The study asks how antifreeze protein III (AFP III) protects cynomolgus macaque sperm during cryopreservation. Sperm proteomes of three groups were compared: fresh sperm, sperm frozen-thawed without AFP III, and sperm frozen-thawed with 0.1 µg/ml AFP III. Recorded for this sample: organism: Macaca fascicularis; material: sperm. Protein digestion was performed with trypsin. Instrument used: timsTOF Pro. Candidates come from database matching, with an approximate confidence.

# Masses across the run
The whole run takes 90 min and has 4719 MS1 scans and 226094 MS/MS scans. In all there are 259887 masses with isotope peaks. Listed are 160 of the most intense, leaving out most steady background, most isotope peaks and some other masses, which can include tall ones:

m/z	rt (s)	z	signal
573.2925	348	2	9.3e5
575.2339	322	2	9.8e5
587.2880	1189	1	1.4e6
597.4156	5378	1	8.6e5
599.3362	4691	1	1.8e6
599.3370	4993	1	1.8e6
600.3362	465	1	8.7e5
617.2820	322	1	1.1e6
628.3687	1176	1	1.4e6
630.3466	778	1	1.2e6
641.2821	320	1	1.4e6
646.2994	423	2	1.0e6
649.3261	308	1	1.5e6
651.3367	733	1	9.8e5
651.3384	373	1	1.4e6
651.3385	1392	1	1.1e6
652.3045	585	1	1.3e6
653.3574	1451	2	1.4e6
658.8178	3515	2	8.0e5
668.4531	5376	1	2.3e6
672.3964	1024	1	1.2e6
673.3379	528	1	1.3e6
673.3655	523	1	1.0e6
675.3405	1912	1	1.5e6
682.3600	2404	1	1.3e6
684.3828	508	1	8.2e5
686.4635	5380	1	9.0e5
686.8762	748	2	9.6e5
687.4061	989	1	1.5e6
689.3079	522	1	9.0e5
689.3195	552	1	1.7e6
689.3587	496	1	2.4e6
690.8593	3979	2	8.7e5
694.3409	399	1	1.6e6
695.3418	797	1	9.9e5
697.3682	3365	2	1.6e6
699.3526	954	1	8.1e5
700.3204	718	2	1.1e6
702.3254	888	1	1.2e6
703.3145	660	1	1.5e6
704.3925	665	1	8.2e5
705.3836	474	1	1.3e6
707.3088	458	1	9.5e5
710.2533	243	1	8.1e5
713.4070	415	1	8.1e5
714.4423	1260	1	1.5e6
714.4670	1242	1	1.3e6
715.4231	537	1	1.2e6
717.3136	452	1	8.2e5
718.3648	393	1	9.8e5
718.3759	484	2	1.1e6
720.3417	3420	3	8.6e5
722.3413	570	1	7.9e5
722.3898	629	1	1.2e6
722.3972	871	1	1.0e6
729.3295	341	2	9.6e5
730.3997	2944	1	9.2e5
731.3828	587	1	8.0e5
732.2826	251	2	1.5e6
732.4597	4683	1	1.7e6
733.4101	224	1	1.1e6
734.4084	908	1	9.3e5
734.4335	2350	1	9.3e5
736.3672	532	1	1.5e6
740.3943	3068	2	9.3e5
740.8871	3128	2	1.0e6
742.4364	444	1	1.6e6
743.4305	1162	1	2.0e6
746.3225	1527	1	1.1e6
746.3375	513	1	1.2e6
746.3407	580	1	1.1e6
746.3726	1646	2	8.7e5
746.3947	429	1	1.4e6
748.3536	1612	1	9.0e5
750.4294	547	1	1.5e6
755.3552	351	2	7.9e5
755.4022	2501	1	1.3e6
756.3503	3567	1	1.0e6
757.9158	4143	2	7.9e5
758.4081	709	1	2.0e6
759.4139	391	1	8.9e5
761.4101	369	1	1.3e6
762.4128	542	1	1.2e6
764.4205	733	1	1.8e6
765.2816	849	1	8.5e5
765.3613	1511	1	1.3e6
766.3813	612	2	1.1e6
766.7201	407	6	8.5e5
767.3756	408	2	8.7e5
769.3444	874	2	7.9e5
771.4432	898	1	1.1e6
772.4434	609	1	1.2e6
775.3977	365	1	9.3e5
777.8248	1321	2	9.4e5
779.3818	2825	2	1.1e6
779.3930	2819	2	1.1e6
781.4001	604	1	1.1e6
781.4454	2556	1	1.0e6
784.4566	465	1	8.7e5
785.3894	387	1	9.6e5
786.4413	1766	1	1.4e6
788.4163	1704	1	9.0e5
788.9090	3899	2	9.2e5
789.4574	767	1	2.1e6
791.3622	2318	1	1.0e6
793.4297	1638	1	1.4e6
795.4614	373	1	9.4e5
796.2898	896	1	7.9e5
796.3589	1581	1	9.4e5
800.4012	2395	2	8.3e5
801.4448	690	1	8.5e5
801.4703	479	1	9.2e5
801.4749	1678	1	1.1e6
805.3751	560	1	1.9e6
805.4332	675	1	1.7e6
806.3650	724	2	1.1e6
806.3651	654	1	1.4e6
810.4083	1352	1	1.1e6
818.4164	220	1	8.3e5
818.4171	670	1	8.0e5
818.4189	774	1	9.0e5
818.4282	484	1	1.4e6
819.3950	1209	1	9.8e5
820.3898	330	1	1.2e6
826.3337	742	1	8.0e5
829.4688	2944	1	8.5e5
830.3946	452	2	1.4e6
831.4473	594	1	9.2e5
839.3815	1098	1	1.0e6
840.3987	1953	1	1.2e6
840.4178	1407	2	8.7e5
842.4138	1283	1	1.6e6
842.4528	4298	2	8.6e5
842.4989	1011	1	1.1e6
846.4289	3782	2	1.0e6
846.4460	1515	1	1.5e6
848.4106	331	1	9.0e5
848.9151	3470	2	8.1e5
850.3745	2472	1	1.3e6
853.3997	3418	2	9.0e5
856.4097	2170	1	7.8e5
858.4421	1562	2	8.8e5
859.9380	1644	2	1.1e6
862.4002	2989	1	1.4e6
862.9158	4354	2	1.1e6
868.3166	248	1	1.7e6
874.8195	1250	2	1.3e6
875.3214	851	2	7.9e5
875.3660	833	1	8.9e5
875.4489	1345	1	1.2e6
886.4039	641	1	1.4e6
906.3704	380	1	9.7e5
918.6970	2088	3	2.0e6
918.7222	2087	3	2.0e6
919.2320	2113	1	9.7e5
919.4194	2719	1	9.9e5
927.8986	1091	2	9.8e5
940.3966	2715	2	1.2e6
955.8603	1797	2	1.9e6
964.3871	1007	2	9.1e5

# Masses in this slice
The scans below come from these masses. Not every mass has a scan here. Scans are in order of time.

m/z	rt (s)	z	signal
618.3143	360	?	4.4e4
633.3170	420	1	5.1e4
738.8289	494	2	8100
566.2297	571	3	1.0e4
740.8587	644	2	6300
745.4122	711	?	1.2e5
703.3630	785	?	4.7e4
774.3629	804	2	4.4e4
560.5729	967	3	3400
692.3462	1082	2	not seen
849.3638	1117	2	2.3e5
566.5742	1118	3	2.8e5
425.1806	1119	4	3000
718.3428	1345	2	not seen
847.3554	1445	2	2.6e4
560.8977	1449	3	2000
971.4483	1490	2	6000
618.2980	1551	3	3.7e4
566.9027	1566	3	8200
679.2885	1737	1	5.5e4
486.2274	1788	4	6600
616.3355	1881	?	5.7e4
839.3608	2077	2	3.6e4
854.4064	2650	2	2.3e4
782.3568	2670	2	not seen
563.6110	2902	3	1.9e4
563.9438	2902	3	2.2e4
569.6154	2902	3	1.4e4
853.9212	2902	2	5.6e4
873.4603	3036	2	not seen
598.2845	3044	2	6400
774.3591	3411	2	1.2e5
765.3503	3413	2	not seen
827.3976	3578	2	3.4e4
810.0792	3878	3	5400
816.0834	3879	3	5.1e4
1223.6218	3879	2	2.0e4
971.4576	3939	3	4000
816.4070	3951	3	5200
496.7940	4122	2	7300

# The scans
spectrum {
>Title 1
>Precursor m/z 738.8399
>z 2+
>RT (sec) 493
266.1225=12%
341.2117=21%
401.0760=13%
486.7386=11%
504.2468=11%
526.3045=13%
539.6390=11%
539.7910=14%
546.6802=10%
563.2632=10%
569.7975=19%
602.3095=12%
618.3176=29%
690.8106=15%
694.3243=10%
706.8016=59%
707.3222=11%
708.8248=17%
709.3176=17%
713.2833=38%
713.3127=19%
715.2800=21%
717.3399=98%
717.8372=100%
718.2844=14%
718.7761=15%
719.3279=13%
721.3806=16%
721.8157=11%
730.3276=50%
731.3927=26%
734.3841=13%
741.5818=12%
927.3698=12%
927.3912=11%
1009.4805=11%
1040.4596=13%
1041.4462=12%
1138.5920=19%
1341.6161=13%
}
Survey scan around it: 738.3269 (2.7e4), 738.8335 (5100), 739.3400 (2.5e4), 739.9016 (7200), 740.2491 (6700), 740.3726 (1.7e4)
Sequence: HQK(+43.01)LVDENYC(+57.02)K (0.35); something else (0.65)
Peak annotations: b2 266.1225, b8^2 504.2468, y5 713.2833, precursor-NH3^2 730.3276, y7 927.3912, y8 1040.4596

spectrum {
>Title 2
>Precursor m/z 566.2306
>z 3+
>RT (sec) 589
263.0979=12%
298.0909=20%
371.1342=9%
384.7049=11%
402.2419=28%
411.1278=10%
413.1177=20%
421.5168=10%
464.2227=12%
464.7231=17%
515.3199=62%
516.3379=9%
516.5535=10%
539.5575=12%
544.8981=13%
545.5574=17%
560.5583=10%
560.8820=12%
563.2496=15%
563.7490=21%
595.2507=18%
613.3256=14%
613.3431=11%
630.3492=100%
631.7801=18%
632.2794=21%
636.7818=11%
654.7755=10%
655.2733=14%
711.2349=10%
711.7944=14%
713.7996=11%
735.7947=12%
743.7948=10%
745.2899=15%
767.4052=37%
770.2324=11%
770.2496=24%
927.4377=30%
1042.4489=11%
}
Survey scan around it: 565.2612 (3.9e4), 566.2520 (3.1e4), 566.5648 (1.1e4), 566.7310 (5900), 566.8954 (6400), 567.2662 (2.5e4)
Sequence: N(-17.03)LC(+57.02)HM(+15.99)DC(+57.02)HDLLNR (0.70); something else (0.30)
Peak annotations: internal-C(+57.02)H 298.0909, b3 371.1342, y3 402.2419, internal-DC(+57.02)H 413.1177, y7^2 464.2227, y4 515.3199, precursor-CH4SO^3 544.8981, precursor-NH3^3 560.5583, y9-CH4SO^2 563.2496, y9^2 595.2507, y5-NH3 613.3256, y5 630.3492, y10-H2O^2 654.7755, y10-NH3^2 655.2733, y11-CH4SO^2 711.7944, y11^2 743.7948, y6 767.4052, b6 770.2496, y7 927.4377

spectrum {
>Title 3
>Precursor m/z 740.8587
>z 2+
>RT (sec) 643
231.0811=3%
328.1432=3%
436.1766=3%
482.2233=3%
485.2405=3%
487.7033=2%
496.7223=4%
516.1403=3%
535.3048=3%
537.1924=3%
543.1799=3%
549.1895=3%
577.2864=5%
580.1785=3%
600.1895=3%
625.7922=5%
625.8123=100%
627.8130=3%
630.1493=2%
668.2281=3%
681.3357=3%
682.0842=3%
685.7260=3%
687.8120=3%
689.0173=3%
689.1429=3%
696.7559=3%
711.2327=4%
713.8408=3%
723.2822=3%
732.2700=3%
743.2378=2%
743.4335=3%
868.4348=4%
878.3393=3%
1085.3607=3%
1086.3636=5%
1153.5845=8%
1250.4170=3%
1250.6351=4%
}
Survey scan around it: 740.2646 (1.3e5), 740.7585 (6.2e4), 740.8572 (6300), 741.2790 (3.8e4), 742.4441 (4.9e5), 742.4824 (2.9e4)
Sequence: TEPPSTNHEDILK (0.60); something else (0.40)
Peak annotations: y10^2 577.2864, y11^2 625.8123, y12-H2O^2 681.3357, y10 1153.5845, y11 1250.6351

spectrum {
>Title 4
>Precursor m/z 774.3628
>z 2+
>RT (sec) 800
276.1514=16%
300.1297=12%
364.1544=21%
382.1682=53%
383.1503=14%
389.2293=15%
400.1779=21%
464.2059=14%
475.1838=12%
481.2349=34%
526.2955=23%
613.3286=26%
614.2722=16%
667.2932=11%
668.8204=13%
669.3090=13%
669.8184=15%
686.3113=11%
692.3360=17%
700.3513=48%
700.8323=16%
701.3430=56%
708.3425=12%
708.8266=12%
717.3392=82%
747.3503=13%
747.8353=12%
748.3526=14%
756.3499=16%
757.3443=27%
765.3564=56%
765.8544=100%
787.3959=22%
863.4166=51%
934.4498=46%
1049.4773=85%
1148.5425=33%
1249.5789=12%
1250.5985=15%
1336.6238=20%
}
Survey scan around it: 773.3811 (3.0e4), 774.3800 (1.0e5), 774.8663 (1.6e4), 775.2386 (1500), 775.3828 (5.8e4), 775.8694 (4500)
Sequence: NPSTVDAYSSHLKE (0.99)
Peak annotations: y2 276.1514, b4-H2O 382.1682, b4-NH3 383.1503, y3 389.2293, b4 400.1779, b5-H2O 481.2349, y4 526.2955, y5 613.3286, b6 614.2722, b7-H2O 667.2932, y12^2 668.8204, y6 700.3513, b13^2 700.8323, y13-H2O^2 708.3425, y13-NH3^2 708.8266, y13^2 717.3392, precursor-H2O^2 765.3564, precursor-NH3^2 765.8544, y7 863.4166, y8 934.4498, y9 1049.4773, y10 1148.5425, y11 1249.5789, y12 1336.6238

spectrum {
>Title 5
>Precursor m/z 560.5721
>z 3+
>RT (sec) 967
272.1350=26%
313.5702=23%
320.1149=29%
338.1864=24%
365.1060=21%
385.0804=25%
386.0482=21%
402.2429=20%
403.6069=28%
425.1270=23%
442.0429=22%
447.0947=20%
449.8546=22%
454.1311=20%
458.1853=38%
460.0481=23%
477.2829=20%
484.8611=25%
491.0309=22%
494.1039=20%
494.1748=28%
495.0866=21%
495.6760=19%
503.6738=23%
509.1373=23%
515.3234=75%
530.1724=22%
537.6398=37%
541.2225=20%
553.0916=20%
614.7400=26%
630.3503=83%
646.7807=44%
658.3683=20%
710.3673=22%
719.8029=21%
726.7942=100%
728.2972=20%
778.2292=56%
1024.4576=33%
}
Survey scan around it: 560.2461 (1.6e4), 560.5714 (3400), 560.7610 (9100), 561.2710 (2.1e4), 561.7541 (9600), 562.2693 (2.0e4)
Sequence: NLC(+57.02)HMD(-18.01)C(+57.02)HDLLNR (0.85); something else (0.15)
Peak annotations: y2-NH3 272.1350, b5-NH3^2 320.1149, y3 402.2429, y4 515.3234, y5 630.3503, y10^2 646.7807, y11^2 726.7942, y8 1024.4576

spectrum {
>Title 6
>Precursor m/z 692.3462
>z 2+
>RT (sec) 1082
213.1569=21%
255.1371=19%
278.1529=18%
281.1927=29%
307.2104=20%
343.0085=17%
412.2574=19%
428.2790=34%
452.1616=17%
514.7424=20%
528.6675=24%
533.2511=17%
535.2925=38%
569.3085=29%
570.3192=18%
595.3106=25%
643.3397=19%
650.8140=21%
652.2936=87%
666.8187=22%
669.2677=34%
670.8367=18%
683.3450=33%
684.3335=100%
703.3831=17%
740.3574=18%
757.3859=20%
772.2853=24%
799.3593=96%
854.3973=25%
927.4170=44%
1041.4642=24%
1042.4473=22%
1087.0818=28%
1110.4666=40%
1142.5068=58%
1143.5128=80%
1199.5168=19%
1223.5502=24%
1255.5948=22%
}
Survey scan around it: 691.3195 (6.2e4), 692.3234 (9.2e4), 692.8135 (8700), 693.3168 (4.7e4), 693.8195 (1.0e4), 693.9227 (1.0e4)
Sequence: KLTNQFNFSER (0.99)
Peak annotations: y5 652.2936, precursor-H2O^2 683.3450, y6 799.3593, y7 927.4170, y8 1041.4642, y9 1142.5068, y9 isotope 1143.5128, y10 1255.5948

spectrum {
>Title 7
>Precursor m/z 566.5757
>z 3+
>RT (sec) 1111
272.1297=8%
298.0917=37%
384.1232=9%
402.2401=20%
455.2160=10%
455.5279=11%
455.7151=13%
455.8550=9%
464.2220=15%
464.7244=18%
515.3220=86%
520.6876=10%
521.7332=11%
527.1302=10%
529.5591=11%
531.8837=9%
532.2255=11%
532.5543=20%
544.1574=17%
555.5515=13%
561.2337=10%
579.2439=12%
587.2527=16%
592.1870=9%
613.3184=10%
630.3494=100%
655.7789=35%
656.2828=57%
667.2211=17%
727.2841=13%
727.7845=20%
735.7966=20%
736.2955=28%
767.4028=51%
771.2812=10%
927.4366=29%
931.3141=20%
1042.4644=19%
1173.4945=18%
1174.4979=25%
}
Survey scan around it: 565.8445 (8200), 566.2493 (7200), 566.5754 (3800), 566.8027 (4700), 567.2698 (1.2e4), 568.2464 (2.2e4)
Compared with scan 5, this peptide measures about 18.01 Da heavier. Shared peaks include scan 5's y3, y4 and y5. Moved by the same mass, divided by the ion's charge: scan 5's y8 to 1042.4644, y10^2 to 655.7789, y11^2 to 735.7966.
Sequence: NLC(+57.02)HMDC(+57.02)HDLLNR (0.99)
Peak annotations: y2-NH3 272.1297, internal-C(+57.02)H 298.0917, y3 402.2401, y7-H2O^2 455.2160, y7-NH3^2 455.7151, y7^2 464.2220, y4 515.3220, y8^2 521.7332, internal-C(+57.02)HMD 544.1574, y9^2 587.2527, y5-NH3 613.3184, y5 630.3494, y10^2 655.7789, y10^2 isotope 656.2828, y11-NH3^2 727.2841, y11-NH3^2 isotope 727.7845, y11^2 735.7966, y11^2 isotope 736.2955, y6 767.4028, b6 771.2812, y7 927.4366, b7 931.3141, y8 1042.4644, y9 1173.4945, y9 isotope 1174.4979

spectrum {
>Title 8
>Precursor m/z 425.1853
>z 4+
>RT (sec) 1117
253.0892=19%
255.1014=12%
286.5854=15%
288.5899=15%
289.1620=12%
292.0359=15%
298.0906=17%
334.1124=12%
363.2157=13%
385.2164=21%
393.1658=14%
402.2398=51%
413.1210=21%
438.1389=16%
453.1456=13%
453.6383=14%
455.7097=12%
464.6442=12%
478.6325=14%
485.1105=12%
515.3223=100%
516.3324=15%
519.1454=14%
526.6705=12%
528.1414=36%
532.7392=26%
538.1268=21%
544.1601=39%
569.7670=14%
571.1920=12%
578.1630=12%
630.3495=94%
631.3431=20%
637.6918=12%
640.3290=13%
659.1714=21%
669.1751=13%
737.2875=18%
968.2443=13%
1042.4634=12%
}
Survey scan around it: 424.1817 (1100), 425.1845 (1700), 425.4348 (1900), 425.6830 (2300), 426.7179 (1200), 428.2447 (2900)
Same neutral mass as scan 7, at another charge and at about the same time. The peaks in common include that scan's y3, y4, y5 and y8.
Sequence: NLC(+57.02)HMDC(+57.02)HDLLNR (0.90)
Peak annotations: y2 289.1620, y3-NH3 385.2164, y3 402.2398, internal-DC(+57.02)H 413.1210, y7-NH3^2 455.7097, y4 515.3223, internal-DC(+57.02)HD 528.1414, internal-C(+57.02)HMD 544.1601, y5 630.3495, y8 1042.4634

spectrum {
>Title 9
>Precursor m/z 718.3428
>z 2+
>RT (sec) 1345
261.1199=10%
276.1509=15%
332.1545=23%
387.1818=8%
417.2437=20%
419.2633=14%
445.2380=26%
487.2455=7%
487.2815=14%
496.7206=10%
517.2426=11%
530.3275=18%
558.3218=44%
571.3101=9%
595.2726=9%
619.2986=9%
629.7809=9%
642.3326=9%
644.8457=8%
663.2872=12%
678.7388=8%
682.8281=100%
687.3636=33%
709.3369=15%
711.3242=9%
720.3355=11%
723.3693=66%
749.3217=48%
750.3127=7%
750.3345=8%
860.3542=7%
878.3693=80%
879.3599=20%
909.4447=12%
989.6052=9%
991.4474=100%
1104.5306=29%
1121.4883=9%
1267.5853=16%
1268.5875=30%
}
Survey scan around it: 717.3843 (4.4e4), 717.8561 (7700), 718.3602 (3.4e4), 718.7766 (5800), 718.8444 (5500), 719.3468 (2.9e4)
Sequence: APYLLESQEEEK (0.99)
Peak annotations: internal-PY 261.1199, y2 276.1509, b3 332.1545, y3-H2O 387.1818, a4 417.2437, b4 445.2380, a5 530.3275, b5 558.3218, y11^2 682.8281, b6 687.3636, precursor-H2O^2 709.3369, y6 749.3217, y7-H2O 860.3542, y7 878.3693, y8 991.4474, y9 1104.5306, y10 1267.5853

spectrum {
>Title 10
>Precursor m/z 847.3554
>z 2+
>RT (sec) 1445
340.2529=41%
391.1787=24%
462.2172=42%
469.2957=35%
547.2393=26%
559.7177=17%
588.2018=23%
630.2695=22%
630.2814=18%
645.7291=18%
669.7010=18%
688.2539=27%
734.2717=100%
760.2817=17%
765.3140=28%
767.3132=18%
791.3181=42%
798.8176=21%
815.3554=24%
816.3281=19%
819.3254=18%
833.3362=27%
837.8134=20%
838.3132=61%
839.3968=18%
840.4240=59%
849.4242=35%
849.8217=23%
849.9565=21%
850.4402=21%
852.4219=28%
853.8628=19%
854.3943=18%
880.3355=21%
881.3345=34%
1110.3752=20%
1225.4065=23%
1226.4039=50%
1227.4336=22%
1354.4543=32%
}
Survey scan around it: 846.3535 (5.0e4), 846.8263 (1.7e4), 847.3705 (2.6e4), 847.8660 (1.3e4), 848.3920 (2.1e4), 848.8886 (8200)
Sequence: IILEDDN(+0.98)DAM(+15.99)ADADR (0.85); something else (0.15)
Peak annotations: b3 340.2529, b4 469.2957, y5 547.2393, y13^2 734.2717, y7 765.3140, precursor-CH4SO^2 815.3554, y8 880.3355, y11 1225.4065, y12 1354.4543

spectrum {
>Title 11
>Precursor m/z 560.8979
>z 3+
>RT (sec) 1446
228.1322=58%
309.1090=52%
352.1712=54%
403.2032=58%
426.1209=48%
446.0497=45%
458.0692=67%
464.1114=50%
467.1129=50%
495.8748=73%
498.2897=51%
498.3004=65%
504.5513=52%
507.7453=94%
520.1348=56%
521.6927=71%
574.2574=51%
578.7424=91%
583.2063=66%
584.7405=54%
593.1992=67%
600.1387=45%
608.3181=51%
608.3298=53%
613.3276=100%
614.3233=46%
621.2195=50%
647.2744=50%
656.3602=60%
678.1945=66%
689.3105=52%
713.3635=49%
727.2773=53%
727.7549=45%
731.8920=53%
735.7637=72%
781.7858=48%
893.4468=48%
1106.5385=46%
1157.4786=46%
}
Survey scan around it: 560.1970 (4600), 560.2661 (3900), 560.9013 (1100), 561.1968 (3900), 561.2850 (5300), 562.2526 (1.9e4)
Sequence: NLC(+57.02)HMDC(+57.02)HDLLN(-17.03)R (0.35); something else (0.65)
Peak annotations: b2 228.1322, y4 498.3004, y9^2 578.7424, b9-H2O^2 583.2063, y5 613.3276, y10^2 647.2744, y11^2 727.2773

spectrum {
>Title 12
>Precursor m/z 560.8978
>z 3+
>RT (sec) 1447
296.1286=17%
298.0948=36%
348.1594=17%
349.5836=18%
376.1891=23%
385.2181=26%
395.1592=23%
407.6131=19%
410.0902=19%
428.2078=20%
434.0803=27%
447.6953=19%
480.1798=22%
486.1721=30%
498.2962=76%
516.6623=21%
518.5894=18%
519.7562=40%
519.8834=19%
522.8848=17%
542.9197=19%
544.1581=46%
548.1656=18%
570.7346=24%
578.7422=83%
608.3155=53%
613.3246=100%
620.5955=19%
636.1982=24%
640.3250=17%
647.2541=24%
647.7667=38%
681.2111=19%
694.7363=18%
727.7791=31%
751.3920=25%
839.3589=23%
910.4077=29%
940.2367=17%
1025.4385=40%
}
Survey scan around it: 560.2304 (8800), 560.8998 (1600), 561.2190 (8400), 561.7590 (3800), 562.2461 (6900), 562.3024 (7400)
Against scan 7, this peptide measures about 17.03 Da lighter. Shifted by that mass, divided by the ion's charge: scan 7's y4 to 498.2962, y5 to 613.3246, y7 to 910.4077, y8 to 1025.4385, y9^2 to 578.7422.
Sequence: NLC(+57.02)HMDC(+57.02)HDLLN(-17.03)R (0.70); something else (0.30)
Peak annotations: y3 385.2181, y4 498.2962, y12^3 522.8848, internal-C(+57.02)HMD 544.1581, y9^2 578.7422, y5 613.3246, y7 910.4077, y8 1025.4385

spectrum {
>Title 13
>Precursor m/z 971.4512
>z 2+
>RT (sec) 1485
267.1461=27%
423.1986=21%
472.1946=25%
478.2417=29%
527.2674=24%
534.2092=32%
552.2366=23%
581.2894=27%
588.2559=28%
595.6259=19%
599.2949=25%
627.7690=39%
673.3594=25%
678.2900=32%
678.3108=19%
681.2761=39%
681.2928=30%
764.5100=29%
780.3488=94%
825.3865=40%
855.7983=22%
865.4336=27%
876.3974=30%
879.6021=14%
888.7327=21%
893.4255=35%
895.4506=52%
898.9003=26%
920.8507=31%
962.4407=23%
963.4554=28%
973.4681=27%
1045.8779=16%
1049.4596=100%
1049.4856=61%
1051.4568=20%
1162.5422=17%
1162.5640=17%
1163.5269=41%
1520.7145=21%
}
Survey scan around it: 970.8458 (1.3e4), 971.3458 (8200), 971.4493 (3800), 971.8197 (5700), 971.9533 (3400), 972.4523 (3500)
Sequence: FFQEEVIPHHSEWEK (0.90)
Peak annotations: a2 267.1461, b3 423.1986, b4 552.2366, y5 678.3108, b5 681.2928, b6 780.3488, b13-NH3^2 825.3865, b7-NH3 876.3974, b7 893.4255, precursor-H2O^2 962.4407, b8-NH3 973.4681, y8 1049.4856, y9 1162.5640

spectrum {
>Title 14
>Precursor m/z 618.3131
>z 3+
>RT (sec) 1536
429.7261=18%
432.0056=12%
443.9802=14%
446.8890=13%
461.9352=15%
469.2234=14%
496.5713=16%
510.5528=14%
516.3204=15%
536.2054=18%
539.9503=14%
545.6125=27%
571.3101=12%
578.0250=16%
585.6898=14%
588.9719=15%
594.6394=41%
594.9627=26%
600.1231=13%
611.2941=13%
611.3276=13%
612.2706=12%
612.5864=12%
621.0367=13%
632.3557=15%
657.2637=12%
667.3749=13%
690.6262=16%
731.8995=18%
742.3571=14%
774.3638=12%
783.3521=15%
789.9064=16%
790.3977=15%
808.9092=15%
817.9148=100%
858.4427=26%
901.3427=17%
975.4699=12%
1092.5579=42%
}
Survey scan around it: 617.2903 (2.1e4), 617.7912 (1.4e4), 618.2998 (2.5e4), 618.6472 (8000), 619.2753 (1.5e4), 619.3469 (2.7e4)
Sequence: AFGDELKPHPELEAATK (0.90)
Peak annotations: b8^2 429.7261, y16^3 594.6394, b11^2 611.2941, y6 632.3557, y12^2 667.3749, y13^2 731.8995, y15-H2O^2 808.9092, y15^2 817.9148, b8 858.4427, b10 1092.5579

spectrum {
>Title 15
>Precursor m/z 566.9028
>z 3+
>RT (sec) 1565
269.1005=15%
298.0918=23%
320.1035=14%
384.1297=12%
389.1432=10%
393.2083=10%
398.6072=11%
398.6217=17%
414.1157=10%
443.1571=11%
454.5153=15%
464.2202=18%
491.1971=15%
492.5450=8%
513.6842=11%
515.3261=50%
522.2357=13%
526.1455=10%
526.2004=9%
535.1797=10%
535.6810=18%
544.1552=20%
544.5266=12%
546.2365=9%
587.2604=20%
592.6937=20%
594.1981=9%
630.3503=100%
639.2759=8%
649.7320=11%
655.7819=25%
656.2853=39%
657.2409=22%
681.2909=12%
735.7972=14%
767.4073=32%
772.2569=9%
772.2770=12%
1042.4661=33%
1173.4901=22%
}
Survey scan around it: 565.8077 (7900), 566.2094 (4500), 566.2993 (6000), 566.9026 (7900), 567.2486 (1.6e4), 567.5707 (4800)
Compared with scan 8, the neutral mass is about 0.97 Da heavier. The peaks in common include scan 8's y4, y5 and y8.
Sequence: N(+0.98)LC(+57.02)HMDC(+57.02)HDLLNR (0.98)
Peak annotations: internal-C(+57.02)H 298.0918, internal-HMD 384.1297, b3 389.1432, y7^2 464.2202, y4 515.3261, b4 526.2004, b8^2 535.1797, internal-C(+57.02)HMD 544.1552, y9^2 587.2604, b9^2 592.6937, y5 630.3503, y10^2 655.7819, y10^2 isotope 656.2853, b5 657.2409, y11^2 735.7972, y6 767.4073, b6 772.2770, y8 1042.4661, y9 1173.4901

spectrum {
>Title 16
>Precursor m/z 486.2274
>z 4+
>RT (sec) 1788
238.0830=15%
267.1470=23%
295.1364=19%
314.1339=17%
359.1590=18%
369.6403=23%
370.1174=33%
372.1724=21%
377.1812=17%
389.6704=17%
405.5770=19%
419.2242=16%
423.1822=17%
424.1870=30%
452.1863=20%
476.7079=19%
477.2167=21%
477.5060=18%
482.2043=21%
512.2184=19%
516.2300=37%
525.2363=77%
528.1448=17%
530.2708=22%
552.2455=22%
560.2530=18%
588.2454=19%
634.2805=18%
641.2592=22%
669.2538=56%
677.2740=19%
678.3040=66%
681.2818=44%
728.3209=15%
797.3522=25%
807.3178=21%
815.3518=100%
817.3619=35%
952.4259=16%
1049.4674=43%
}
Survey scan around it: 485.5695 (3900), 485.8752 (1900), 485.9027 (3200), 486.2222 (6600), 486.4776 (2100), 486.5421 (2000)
Same neutral mass as scan 13, in a different charge state, but 5 min later. The peaks in common include that scan's b4, b5, y5 and y8.
Sequence: FFQEEVIPHHSEWEK (0.90)
Peak annotations: a2 267.1470, b2 295.1364, internal-PHH 372.1724, y7^2 476.7079, y8-H2O^2 516.2300, y8^2 525.2363, b4 552.2455, internal-PHHSE 588.2454, y5 678.3040, b5 681.2818, y6-H2O 797.3522, y6 815.3518, y7 952.4259, y8 1049.4674

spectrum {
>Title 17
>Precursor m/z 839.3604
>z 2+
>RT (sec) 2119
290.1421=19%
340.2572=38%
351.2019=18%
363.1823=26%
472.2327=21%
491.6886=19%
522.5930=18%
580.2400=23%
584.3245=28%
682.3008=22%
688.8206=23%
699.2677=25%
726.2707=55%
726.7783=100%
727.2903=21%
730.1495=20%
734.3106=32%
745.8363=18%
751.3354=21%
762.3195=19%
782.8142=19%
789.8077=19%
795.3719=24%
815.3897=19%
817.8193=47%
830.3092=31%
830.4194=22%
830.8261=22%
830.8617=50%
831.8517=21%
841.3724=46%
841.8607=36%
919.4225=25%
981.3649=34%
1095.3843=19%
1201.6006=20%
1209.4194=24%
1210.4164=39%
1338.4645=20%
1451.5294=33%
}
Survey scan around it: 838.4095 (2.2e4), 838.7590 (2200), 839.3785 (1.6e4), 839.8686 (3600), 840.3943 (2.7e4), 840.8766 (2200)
Sequence: IILEDDN(+0.98)DAMADADR (0.40); something else (0.60)
Peak annotations: y2 290.1421, b3 340.2572, b5 584.3245, y13^2 726.2707, y14^2 782.8142, y11 1209.4194, y12 1338.4645, y13 1451.5294

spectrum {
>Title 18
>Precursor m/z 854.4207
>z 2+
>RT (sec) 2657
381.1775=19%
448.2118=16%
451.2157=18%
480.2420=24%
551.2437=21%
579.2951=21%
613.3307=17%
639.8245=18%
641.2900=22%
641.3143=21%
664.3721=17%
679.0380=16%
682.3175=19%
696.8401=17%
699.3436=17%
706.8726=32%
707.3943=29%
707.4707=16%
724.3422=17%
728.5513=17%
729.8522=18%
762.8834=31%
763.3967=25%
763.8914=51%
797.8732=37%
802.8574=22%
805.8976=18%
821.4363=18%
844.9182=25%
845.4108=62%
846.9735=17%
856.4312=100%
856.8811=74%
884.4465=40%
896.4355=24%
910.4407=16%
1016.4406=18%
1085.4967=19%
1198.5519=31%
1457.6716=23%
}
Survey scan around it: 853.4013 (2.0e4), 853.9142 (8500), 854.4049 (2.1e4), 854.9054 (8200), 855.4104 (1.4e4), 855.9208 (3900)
Sequence: LHGTTLASDFN(+0.98)DFIR (0.40); something else (0.60)
Peak annotations: y11-H2O^2 641.3143, b8-H2O 763.3967, y14^2 797.8732, precursor-H2O^2 845.4108, b9 896.4355, y9 1085.4967, y10 1198.5519, y13 1457.6716

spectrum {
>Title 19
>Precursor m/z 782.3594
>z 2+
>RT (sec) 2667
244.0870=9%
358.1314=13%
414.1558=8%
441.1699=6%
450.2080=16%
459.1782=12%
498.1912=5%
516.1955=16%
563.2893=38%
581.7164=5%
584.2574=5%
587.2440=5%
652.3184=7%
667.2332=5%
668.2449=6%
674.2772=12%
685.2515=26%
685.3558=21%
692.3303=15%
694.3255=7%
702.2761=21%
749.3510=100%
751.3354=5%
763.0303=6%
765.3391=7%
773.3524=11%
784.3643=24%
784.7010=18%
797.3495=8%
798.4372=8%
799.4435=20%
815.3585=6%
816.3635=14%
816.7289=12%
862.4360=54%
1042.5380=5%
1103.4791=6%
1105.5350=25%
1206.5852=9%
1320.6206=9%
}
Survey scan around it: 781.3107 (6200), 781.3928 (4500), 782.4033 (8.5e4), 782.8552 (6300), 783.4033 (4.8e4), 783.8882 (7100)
Sequence: DQNTGWIGELGAM(+15.99)R (0.99)
Peak annotations: b2 244.0870, b3 358.1314, b4-H2O 441.1699, y4 450.2080, b4 459.1782, b5-H2O 498.1912, b5 516.1955, y5 563.2893, a6 674.2772, b6-NH3 685.2515, y7-CH4SO 685.3558, y6 692.3303, b6 702.2761, y7 749.3510, precursor-H2O^2 773.3524, b7-H2O 797.3495, y8-CH4SO 798.4372, b7 815.3585, y8 862.4360, y10 1105.5350, y11 1206.5852, y12 1320.6206

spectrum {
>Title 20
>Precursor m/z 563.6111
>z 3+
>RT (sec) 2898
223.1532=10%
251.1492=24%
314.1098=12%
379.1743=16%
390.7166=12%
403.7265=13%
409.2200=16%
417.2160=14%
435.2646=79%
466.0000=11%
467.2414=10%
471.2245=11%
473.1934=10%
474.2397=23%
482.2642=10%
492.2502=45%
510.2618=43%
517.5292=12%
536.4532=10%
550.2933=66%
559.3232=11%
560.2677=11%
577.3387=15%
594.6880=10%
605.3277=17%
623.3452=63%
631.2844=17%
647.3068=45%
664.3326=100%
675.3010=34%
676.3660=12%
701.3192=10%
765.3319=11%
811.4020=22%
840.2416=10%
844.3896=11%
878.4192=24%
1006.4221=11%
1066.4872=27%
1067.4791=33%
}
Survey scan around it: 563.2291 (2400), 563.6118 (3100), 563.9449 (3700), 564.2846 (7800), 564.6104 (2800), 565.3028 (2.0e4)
Sequence: LHGTTLAS(-18.01)DFNDFIR (0.45); LHGTTLASD(-18.01)FNDFIR (0.30); LHGTT(-18.01)LASDFNDFIR (0.05); something else (0.20)
Peak annotations for the leading candidate: a2 223.1532, b2 251.1492, b4 409.2200, y3 435.2646, a5 482.2642, b5-H2O 492.2502, b5 510.2618, y4 550.2933, b6-H2O 605.3277, b6 623.3452, y5-NH3 647.3068, y5 664.3326, b7-H2O 676.3660, b13^2 701.3192, y6 811.4020, b9 878.4192, y9 1066.4872

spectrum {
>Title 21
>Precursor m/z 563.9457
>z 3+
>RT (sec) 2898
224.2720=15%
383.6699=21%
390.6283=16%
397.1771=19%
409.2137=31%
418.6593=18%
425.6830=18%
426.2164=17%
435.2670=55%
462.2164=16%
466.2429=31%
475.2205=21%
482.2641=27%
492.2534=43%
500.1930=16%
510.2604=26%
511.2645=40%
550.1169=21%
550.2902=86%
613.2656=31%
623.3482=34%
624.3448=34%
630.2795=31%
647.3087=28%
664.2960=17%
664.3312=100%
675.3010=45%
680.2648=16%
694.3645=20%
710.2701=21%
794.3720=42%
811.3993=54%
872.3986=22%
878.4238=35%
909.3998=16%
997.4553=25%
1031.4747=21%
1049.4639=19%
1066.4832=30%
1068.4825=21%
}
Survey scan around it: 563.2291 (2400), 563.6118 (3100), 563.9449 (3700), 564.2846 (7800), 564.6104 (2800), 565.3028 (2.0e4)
Sequence: no reliable match

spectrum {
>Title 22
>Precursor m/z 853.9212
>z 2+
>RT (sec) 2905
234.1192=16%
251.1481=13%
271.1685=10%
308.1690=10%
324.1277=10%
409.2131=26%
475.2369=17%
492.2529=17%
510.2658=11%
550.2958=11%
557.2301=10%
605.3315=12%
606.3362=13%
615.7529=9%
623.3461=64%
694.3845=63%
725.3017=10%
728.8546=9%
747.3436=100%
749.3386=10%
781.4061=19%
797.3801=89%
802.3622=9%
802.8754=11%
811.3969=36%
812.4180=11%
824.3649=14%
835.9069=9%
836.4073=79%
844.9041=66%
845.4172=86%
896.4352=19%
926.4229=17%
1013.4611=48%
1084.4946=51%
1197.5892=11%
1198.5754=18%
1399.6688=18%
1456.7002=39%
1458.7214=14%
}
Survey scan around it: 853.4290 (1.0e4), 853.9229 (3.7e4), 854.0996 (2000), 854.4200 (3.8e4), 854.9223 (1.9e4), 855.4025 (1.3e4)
Sequence: LHGTTLASDFNDFIR (0.99)
Peak annotations: b2 251.1481, b3 308.1690, b4 409.2131, b5-H2O 492.2529, b5 510.2658, y4 550.2958, b6-H2O 605.3315, b6 623.3461, b7 694.3845, y13^2 728.8546, b8 781.4061, y14^2 797.3801, y6 811.3969, precursor-H2O^2 844.9041, precursor-NH3^2 845.4172, b9 896.4352, y7 926.4229, y8 1013.4611, y9 1084.4946, y10 1197.5892, y12 1399.6688, y13 1456.7002

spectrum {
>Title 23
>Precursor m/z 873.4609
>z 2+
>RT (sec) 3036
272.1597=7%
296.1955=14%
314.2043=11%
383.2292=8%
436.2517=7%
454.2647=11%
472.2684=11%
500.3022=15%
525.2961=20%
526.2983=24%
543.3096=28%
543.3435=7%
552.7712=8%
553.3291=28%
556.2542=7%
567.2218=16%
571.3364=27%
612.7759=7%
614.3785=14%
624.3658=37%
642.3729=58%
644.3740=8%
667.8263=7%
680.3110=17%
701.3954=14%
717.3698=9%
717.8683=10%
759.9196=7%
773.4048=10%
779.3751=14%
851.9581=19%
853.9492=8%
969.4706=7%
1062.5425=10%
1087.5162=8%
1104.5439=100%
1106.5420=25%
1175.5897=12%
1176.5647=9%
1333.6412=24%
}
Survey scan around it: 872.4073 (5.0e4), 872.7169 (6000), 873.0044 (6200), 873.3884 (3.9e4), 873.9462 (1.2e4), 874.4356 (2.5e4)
Sequence: VTLVSAAPGK(+43.01)VIC(+57.02)EMK (0.90)
Peak annotations: b3-H2O 296.1955, b3 314.2043, b5 500.3022, b11-NH3^2 525.2961, a6 543.3435, y9^2 552.7712, b6-H2O 553.3291, y4 567.2218, b6 571.3364, a7 614.3785, b7-H2O 624.3658, b7 642.3729, y5 680.3110, y14^2 773.4048, y6 779.3751, y9-NH3 1087.5162, y9 1104.5439, y10 1175.5897, y12 1333.6412

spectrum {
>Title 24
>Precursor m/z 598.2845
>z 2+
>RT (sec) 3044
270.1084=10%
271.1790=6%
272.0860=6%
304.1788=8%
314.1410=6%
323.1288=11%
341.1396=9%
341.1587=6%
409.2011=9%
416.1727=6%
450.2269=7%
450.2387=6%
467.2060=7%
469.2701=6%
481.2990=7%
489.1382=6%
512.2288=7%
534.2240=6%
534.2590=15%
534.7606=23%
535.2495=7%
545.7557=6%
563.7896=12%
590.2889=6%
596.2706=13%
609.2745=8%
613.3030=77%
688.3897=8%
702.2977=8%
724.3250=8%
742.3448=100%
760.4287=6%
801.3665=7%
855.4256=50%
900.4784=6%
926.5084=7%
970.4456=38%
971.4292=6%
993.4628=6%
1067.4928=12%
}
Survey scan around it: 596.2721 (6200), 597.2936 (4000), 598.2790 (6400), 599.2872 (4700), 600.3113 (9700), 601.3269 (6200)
Sequence: AGPDLEYFQR (0.99)
Peak annotations: b4-H2O 323.1288, b4 341.1396, y3 450.2387, y8^2 534.2590, y4-NH3 596.2706, y4 613.3030, y5-H2O 724.3250, y5 742.3448, y6 855.4256, y7 970.4456, y8 1067.4928

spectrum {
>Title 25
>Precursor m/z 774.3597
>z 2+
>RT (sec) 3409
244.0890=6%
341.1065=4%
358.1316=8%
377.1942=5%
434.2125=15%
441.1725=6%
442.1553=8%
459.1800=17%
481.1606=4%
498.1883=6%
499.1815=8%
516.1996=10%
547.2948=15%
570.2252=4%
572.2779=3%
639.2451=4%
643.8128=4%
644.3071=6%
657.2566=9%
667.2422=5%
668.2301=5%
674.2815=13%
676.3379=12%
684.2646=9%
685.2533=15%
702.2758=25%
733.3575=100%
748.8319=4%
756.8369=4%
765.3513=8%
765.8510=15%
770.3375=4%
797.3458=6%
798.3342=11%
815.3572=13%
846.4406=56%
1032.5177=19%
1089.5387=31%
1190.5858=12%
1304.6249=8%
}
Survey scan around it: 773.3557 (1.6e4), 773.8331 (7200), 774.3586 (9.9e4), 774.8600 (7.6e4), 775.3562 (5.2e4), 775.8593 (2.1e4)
Relative to scan 19, the neutral mass is about 16.00 Da lighter. Shared peaks include scan 19's b2, b3, b4, b5, b6 and b7. Shifted by that mass: that scan's y4 to 434.2125, y5 to 547.2948, y6 to 676.3379, y7 to 733.3575, y8 to 846.4406.
Sequence: DQNTGWIGELGAMR (0.99)
Peak annotations: b2 244.0890, b3-NH3 341.1065, b3 358.1316, y3 377.1942, y4 434.2125, b4-H2O 441.1725, b4-NH3 442.1553, b4 459.1800, b5-H2O 498.1883, b5 516.1996, y5 547.2948, y12-H2O^2 643.8128, y12-NH3^2 644.3071, a6 674.2815, y6 676.3379, b6-H2O 684.2646, b6-NH3 685.2533, b6 702.2758, y7 733.3575, precursor-H2O^2 765.3513, precursor-NH3^2 765.8510, b7-H2O 797.3458, b7-NH3 798.3342, b7 815.3572, y8 846.4406, y9 1032.5177, y10 1089.5387, y11 1190.5858, y12 1304.6249

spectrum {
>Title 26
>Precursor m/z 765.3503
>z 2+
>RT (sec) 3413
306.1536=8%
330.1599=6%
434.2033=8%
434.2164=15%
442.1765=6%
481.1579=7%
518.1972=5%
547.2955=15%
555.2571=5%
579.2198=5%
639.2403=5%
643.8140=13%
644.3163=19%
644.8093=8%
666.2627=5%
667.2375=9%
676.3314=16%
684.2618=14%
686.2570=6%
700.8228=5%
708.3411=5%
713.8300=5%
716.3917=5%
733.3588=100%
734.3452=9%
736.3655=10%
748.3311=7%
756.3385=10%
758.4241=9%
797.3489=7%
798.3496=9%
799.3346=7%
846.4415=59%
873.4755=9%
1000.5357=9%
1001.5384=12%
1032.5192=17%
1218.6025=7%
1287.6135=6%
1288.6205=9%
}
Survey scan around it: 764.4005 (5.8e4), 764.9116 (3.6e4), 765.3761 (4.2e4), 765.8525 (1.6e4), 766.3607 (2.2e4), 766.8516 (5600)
Relative to scan 25, this peptide measures about 18.02 Da lighter. Shared peaks include that scan's y4, y5, y6, y7, y8 and y9. Moved by the same mass: that scan's b6 to 684.2618, b7 to 797.3489.
Sequence: DQNT(-18.01)GWIGELGAMR (0.65); D(-18.01)QNTGWIGELGAMR (0.25); something else (0.10)
Peak annotations for the leading candidate: y2 306.1536, y4 434.2164, b5-NH3 481.1579, y5 547.2955, y12^2 643.8140, y12^2 isotope 644.3163, b6-H2O 666.2627, b6-NH3 667.2375, y6 676.3314, b6 684.2618, y7 733.3588, precursor-H2O^2 756.3385, b7 797.3489, y8 846.4415, y9 1032.5192

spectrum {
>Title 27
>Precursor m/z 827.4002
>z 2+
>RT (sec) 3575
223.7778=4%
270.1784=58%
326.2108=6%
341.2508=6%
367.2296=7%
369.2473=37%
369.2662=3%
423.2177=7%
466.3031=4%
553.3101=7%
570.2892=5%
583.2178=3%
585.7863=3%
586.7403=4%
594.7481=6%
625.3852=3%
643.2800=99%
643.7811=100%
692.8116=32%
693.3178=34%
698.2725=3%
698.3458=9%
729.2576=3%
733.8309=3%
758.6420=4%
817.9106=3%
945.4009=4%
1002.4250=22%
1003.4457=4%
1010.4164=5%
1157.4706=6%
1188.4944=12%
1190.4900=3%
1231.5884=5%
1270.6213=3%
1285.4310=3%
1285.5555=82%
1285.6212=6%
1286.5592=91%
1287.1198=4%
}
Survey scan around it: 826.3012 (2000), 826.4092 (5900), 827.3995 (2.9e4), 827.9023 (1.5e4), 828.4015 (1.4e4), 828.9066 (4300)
Sequence: AVVVPWGSC(+57.02)QFFEK (0.99)
Peak annotations: b3 270.1784, a4 341.2508, b4 369.2473, y3 423.2177, b5 466.3031, y4 570.2892, y9^2 594.7481, y10^2 643.2800, y10^2 isotope 643.7811, y11^2 692.8116, y11^2 isotope 693.3178, y5 698.3458, y12-NH3^2 733.8309, y7 945.4009, y8 1002.4250, y9 1188.4944, b11 1231.5884, y10 1285.5555, y10 isotope 1286.5592

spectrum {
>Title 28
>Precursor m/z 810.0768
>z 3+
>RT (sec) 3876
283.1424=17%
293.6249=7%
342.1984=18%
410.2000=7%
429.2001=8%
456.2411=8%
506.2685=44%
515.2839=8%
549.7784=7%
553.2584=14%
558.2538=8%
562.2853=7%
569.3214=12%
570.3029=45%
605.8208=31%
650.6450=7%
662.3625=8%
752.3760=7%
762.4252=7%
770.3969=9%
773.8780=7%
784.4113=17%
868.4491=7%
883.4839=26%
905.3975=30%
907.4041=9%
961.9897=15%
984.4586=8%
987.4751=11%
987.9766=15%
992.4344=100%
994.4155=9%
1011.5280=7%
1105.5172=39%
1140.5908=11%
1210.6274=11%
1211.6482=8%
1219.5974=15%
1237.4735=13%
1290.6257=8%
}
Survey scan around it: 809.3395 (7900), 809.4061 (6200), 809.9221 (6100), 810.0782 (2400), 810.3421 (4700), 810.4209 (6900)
Sequence: ILDINSQVQQALLSDT(-18.01)SNPAYR (0.35); ILDINSQVQQALLSDTS(-18.01)NPAYR (0.25); ILDINSQVQQALLSD(-18.01)TSNPAYR (0.25); something else (0.15)
Peak annotations for the leading candidate: b3 342.1984, internal-LDIN 456.2411, y4 506.2685, y10^2 553.2584, b5 569.3214, b7 784.4113, b8 883.4839, y8 905.3975, y18^2 987.4751, y18^2 isotope 987.9766, y9 992.4344, b9 1011.5280, y10 1105.5172, b11 1210.6274

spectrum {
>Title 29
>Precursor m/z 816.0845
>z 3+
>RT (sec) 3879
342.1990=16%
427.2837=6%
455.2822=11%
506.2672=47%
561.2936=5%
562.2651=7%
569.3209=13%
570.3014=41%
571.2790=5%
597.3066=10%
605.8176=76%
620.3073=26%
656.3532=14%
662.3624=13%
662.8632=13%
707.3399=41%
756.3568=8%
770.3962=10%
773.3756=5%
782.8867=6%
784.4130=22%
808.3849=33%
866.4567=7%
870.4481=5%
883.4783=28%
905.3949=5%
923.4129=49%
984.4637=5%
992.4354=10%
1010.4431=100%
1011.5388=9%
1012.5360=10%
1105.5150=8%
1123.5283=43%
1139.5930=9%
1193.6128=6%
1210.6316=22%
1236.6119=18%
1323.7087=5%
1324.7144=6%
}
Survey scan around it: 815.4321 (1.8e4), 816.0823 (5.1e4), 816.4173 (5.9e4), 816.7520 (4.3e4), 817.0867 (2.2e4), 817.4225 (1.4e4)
Sequence: ILDINSQVQQALLSDTSNPAYR (0.99)
Peak annotations: b3 342.1990, a4 427.2837, b4 455.2822, y4 506.2672, y10^2 562.2651, b5 569.3209, y5 620.3073, b6 656.3532, y6 707.3399, y14-H2O^2 773.3756, b7 784.4130, y7 808.3849, b8-NH3 866.4567, b8 883.4783, y8-H2O 905.3949, y8 923.4129, y9-H2O 992.4354, y9 1010.4431, b9 1011.5388, b9 isotope 1012.5360, y10-H2O 1105.5150, y10 1123.5283, b10 1139.5930, b11-NH3 1193.6128, b11 1210.6316, y11 1236.6119, b12 1323.7087, b12 isotope 1324.7144

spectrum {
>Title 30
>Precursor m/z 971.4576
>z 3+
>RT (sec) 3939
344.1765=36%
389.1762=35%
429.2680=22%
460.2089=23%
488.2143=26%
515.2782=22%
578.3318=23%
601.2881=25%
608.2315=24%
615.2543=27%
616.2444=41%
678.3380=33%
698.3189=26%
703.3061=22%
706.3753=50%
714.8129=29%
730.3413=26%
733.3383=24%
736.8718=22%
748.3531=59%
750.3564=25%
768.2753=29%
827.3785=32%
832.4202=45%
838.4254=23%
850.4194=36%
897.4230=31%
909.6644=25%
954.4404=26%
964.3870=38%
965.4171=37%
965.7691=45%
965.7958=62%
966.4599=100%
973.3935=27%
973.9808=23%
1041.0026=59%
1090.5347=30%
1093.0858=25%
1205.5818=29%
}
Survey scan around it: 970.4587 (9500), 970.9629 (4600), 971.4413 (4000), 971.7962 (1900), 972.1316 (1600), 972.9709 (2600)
Sequence: QNYVDLVSSLSSSLESSSQVEPGTDRK (0.60); something else (0.40)
Peak annotations: b4-NH3 488.2143, y9^2 515.2782, b6 733.3383, b7 832.4202, y17^2 897.4230, precursor-NH3^3 965.7958, y20^2 1041.0026, y21^2 1090.5347

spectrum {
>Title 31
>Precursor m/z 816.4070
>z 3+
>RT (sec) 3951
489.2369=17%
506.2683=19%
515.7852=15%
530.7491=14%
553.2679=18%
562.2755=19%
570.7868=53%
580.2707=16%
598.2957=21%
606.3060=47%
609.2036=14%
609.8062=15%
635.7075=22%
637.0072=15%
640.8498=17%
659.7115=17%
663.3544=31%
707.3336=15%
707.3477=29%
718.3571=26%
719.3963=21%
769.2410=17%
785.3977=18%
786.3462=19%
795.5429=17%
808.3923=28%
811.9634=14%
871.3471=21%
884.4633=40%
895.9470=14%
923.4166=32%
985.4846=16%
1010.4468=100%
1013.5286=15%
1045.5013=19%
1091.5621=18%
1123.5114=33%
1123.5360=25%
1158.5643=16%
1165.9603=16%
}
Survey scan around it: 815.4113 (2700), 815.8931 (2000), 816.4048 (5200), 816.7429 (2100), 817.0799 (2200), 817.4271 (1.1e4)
Compared with scan 29, the neutral mass is about 0.97 Da heavier. Shared peaks include that scan's y4, y6, y7, y8, y9, y10 and y10^2. Moved by the same mass: that scan's b7 to 785.3977, b8 to 884.4633.
Sequence: ILDIN(+0.98)SQVQQALLSDTSNPAYR (0.75); ILDINSQ(+0.98)VQQALLSDTSNPAYR (0.10); something else (0.15)
Peak annotations for the leading candidate: y4-NH3 489.2369, y4 506.2683, y10-H2O^2 553.2679, y10^2 562.2755, y11-H2O^2 609.8062, y6 707.3477, y13^2 718.3571, b7 785.3977, y7 808.3923, b8 884.4633, y16^2 895.9470, y8 923.4166, y9 1010.4468, y10 1123.5360, y21-H2O^2 1158.5643

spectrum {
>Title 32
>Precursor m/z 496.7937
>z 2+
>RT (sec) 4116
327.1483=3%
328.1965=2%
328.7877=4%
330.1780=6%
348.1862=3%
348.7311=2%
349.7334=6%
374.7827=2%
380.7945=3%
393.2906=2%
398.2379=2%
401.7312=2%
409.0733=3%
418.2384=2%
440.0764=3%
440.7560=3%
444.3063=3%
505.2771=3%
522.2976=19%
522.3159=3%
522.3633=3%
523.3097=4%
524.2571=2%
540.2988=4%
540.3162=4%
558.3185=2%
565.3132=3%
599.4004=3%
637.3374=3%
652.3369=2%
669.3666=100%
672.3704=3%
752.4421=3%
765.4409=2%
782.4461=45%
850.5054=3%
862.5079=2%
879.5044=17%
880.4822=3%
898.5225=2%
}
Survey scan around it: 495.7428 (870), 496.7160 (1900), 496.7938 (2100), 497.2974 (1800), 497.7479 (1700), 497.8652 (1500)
Sequence: IPIFSLFR (0.99)
Peak annotations: internal-IFS-H2O 330.1780, internal-IFS 348.1862, y3-NH3 418.2384, y4-NH3 505.2771, y4 522.2976, b5-H2O 540.3162, b5 558.3185, y5-NH3 652.3369, y5 669.3666, y6 782.4461, y7 879.5044

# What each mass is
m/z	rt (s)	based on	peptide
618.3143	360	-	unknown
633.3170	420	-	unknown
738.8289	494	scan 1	HQK(+43.01)LVDENYC(+57.02)K (only a guess)
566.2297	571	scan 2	N(-17.03)LC(+57.02)HM(+15.99)DC(+57.02)HDLLNR (uncertain)
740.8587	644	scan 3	TEPPSTNHEDILK (uncertain)
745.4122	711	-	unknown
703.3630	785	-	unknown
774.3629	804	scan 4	NPSTVDAYSSHLKE
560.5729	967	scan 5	NLC(+57.02)HMD(-18.01)C(+57.02)HDLLNR
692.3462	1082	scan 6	KLTNQFNFSER
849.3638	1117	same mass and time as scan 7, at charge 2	NLC(+57.02)HMDC(+57.02)HDLLNR
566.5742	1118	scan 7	NLC(+57.02)HMDC(+57.02)HDLLNR
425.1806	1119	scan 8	NLC(+57.02)HMDC(+57.02)HDLLNR
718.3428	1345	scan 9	APYLLESQEEEK
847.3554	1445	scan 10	IILEDDN(+0.98)DAM(+15.99)ADADR
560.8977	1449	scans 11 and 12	NLC(+57.02)HMDC(+57.02)HDLLN(-17.03)R (uncertain)
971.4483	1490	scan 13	FFQEEVIPHHSEWEK
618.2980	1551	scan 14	AFGDELKPHPELEAATK
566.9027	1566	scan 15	N(+0.98)LC(+57.02)HMDC(+57.02)HDLLNR
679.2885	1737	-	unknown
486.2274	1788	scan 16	FFQEEVIPHHSEWEK
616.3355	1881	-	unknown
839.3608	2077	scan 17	IILEDDN(+0.98)DAMADADR (only a guess)
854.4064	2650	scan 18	LHGTTLASDFN(+0.98)DFIR (only a guess)
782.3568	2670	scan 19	DQNTGWIGELGAM(+15.99)R
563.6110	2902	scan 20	LHGTTLAS(-18.01)DFNDFIR (site uncertain)
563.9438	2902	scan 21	unknown
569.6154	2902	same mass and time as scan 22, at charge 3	LHGTTLASDFNDFIR
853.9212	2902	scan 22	LHGTTLASDFNDFIR
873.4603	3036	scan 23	VTLVSAAPGK(+43.01)VIC(+57.02)EMK
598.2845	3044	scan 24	AGPDLEYFQR
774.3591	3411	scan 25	DQNTGWIGELGAMR
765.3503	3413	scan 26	DQNT(-18.01)GWIGELGAMR (site uncertain)
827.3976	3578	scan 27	AVVVPWGSC(+57.02)QFFEK
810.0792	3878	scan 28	ILDINSQVQQALLSDT(-18.01)SNPAYR (site uncertain)
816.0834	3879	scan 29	ILDINSQVQQALLSDTSNPAYR
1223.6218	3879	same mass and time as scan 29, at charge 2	ILDINSQVQQALLSDTSNPAYR
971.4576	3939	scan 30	QNYVDLVSSLSSSLESSSQVEPGTDRK (uncertain)
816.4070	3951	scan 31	ILDIN(+0.98)SQVQQALLSDTSNPAYR (site uncertain)
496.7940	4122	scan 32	IPIFSLFR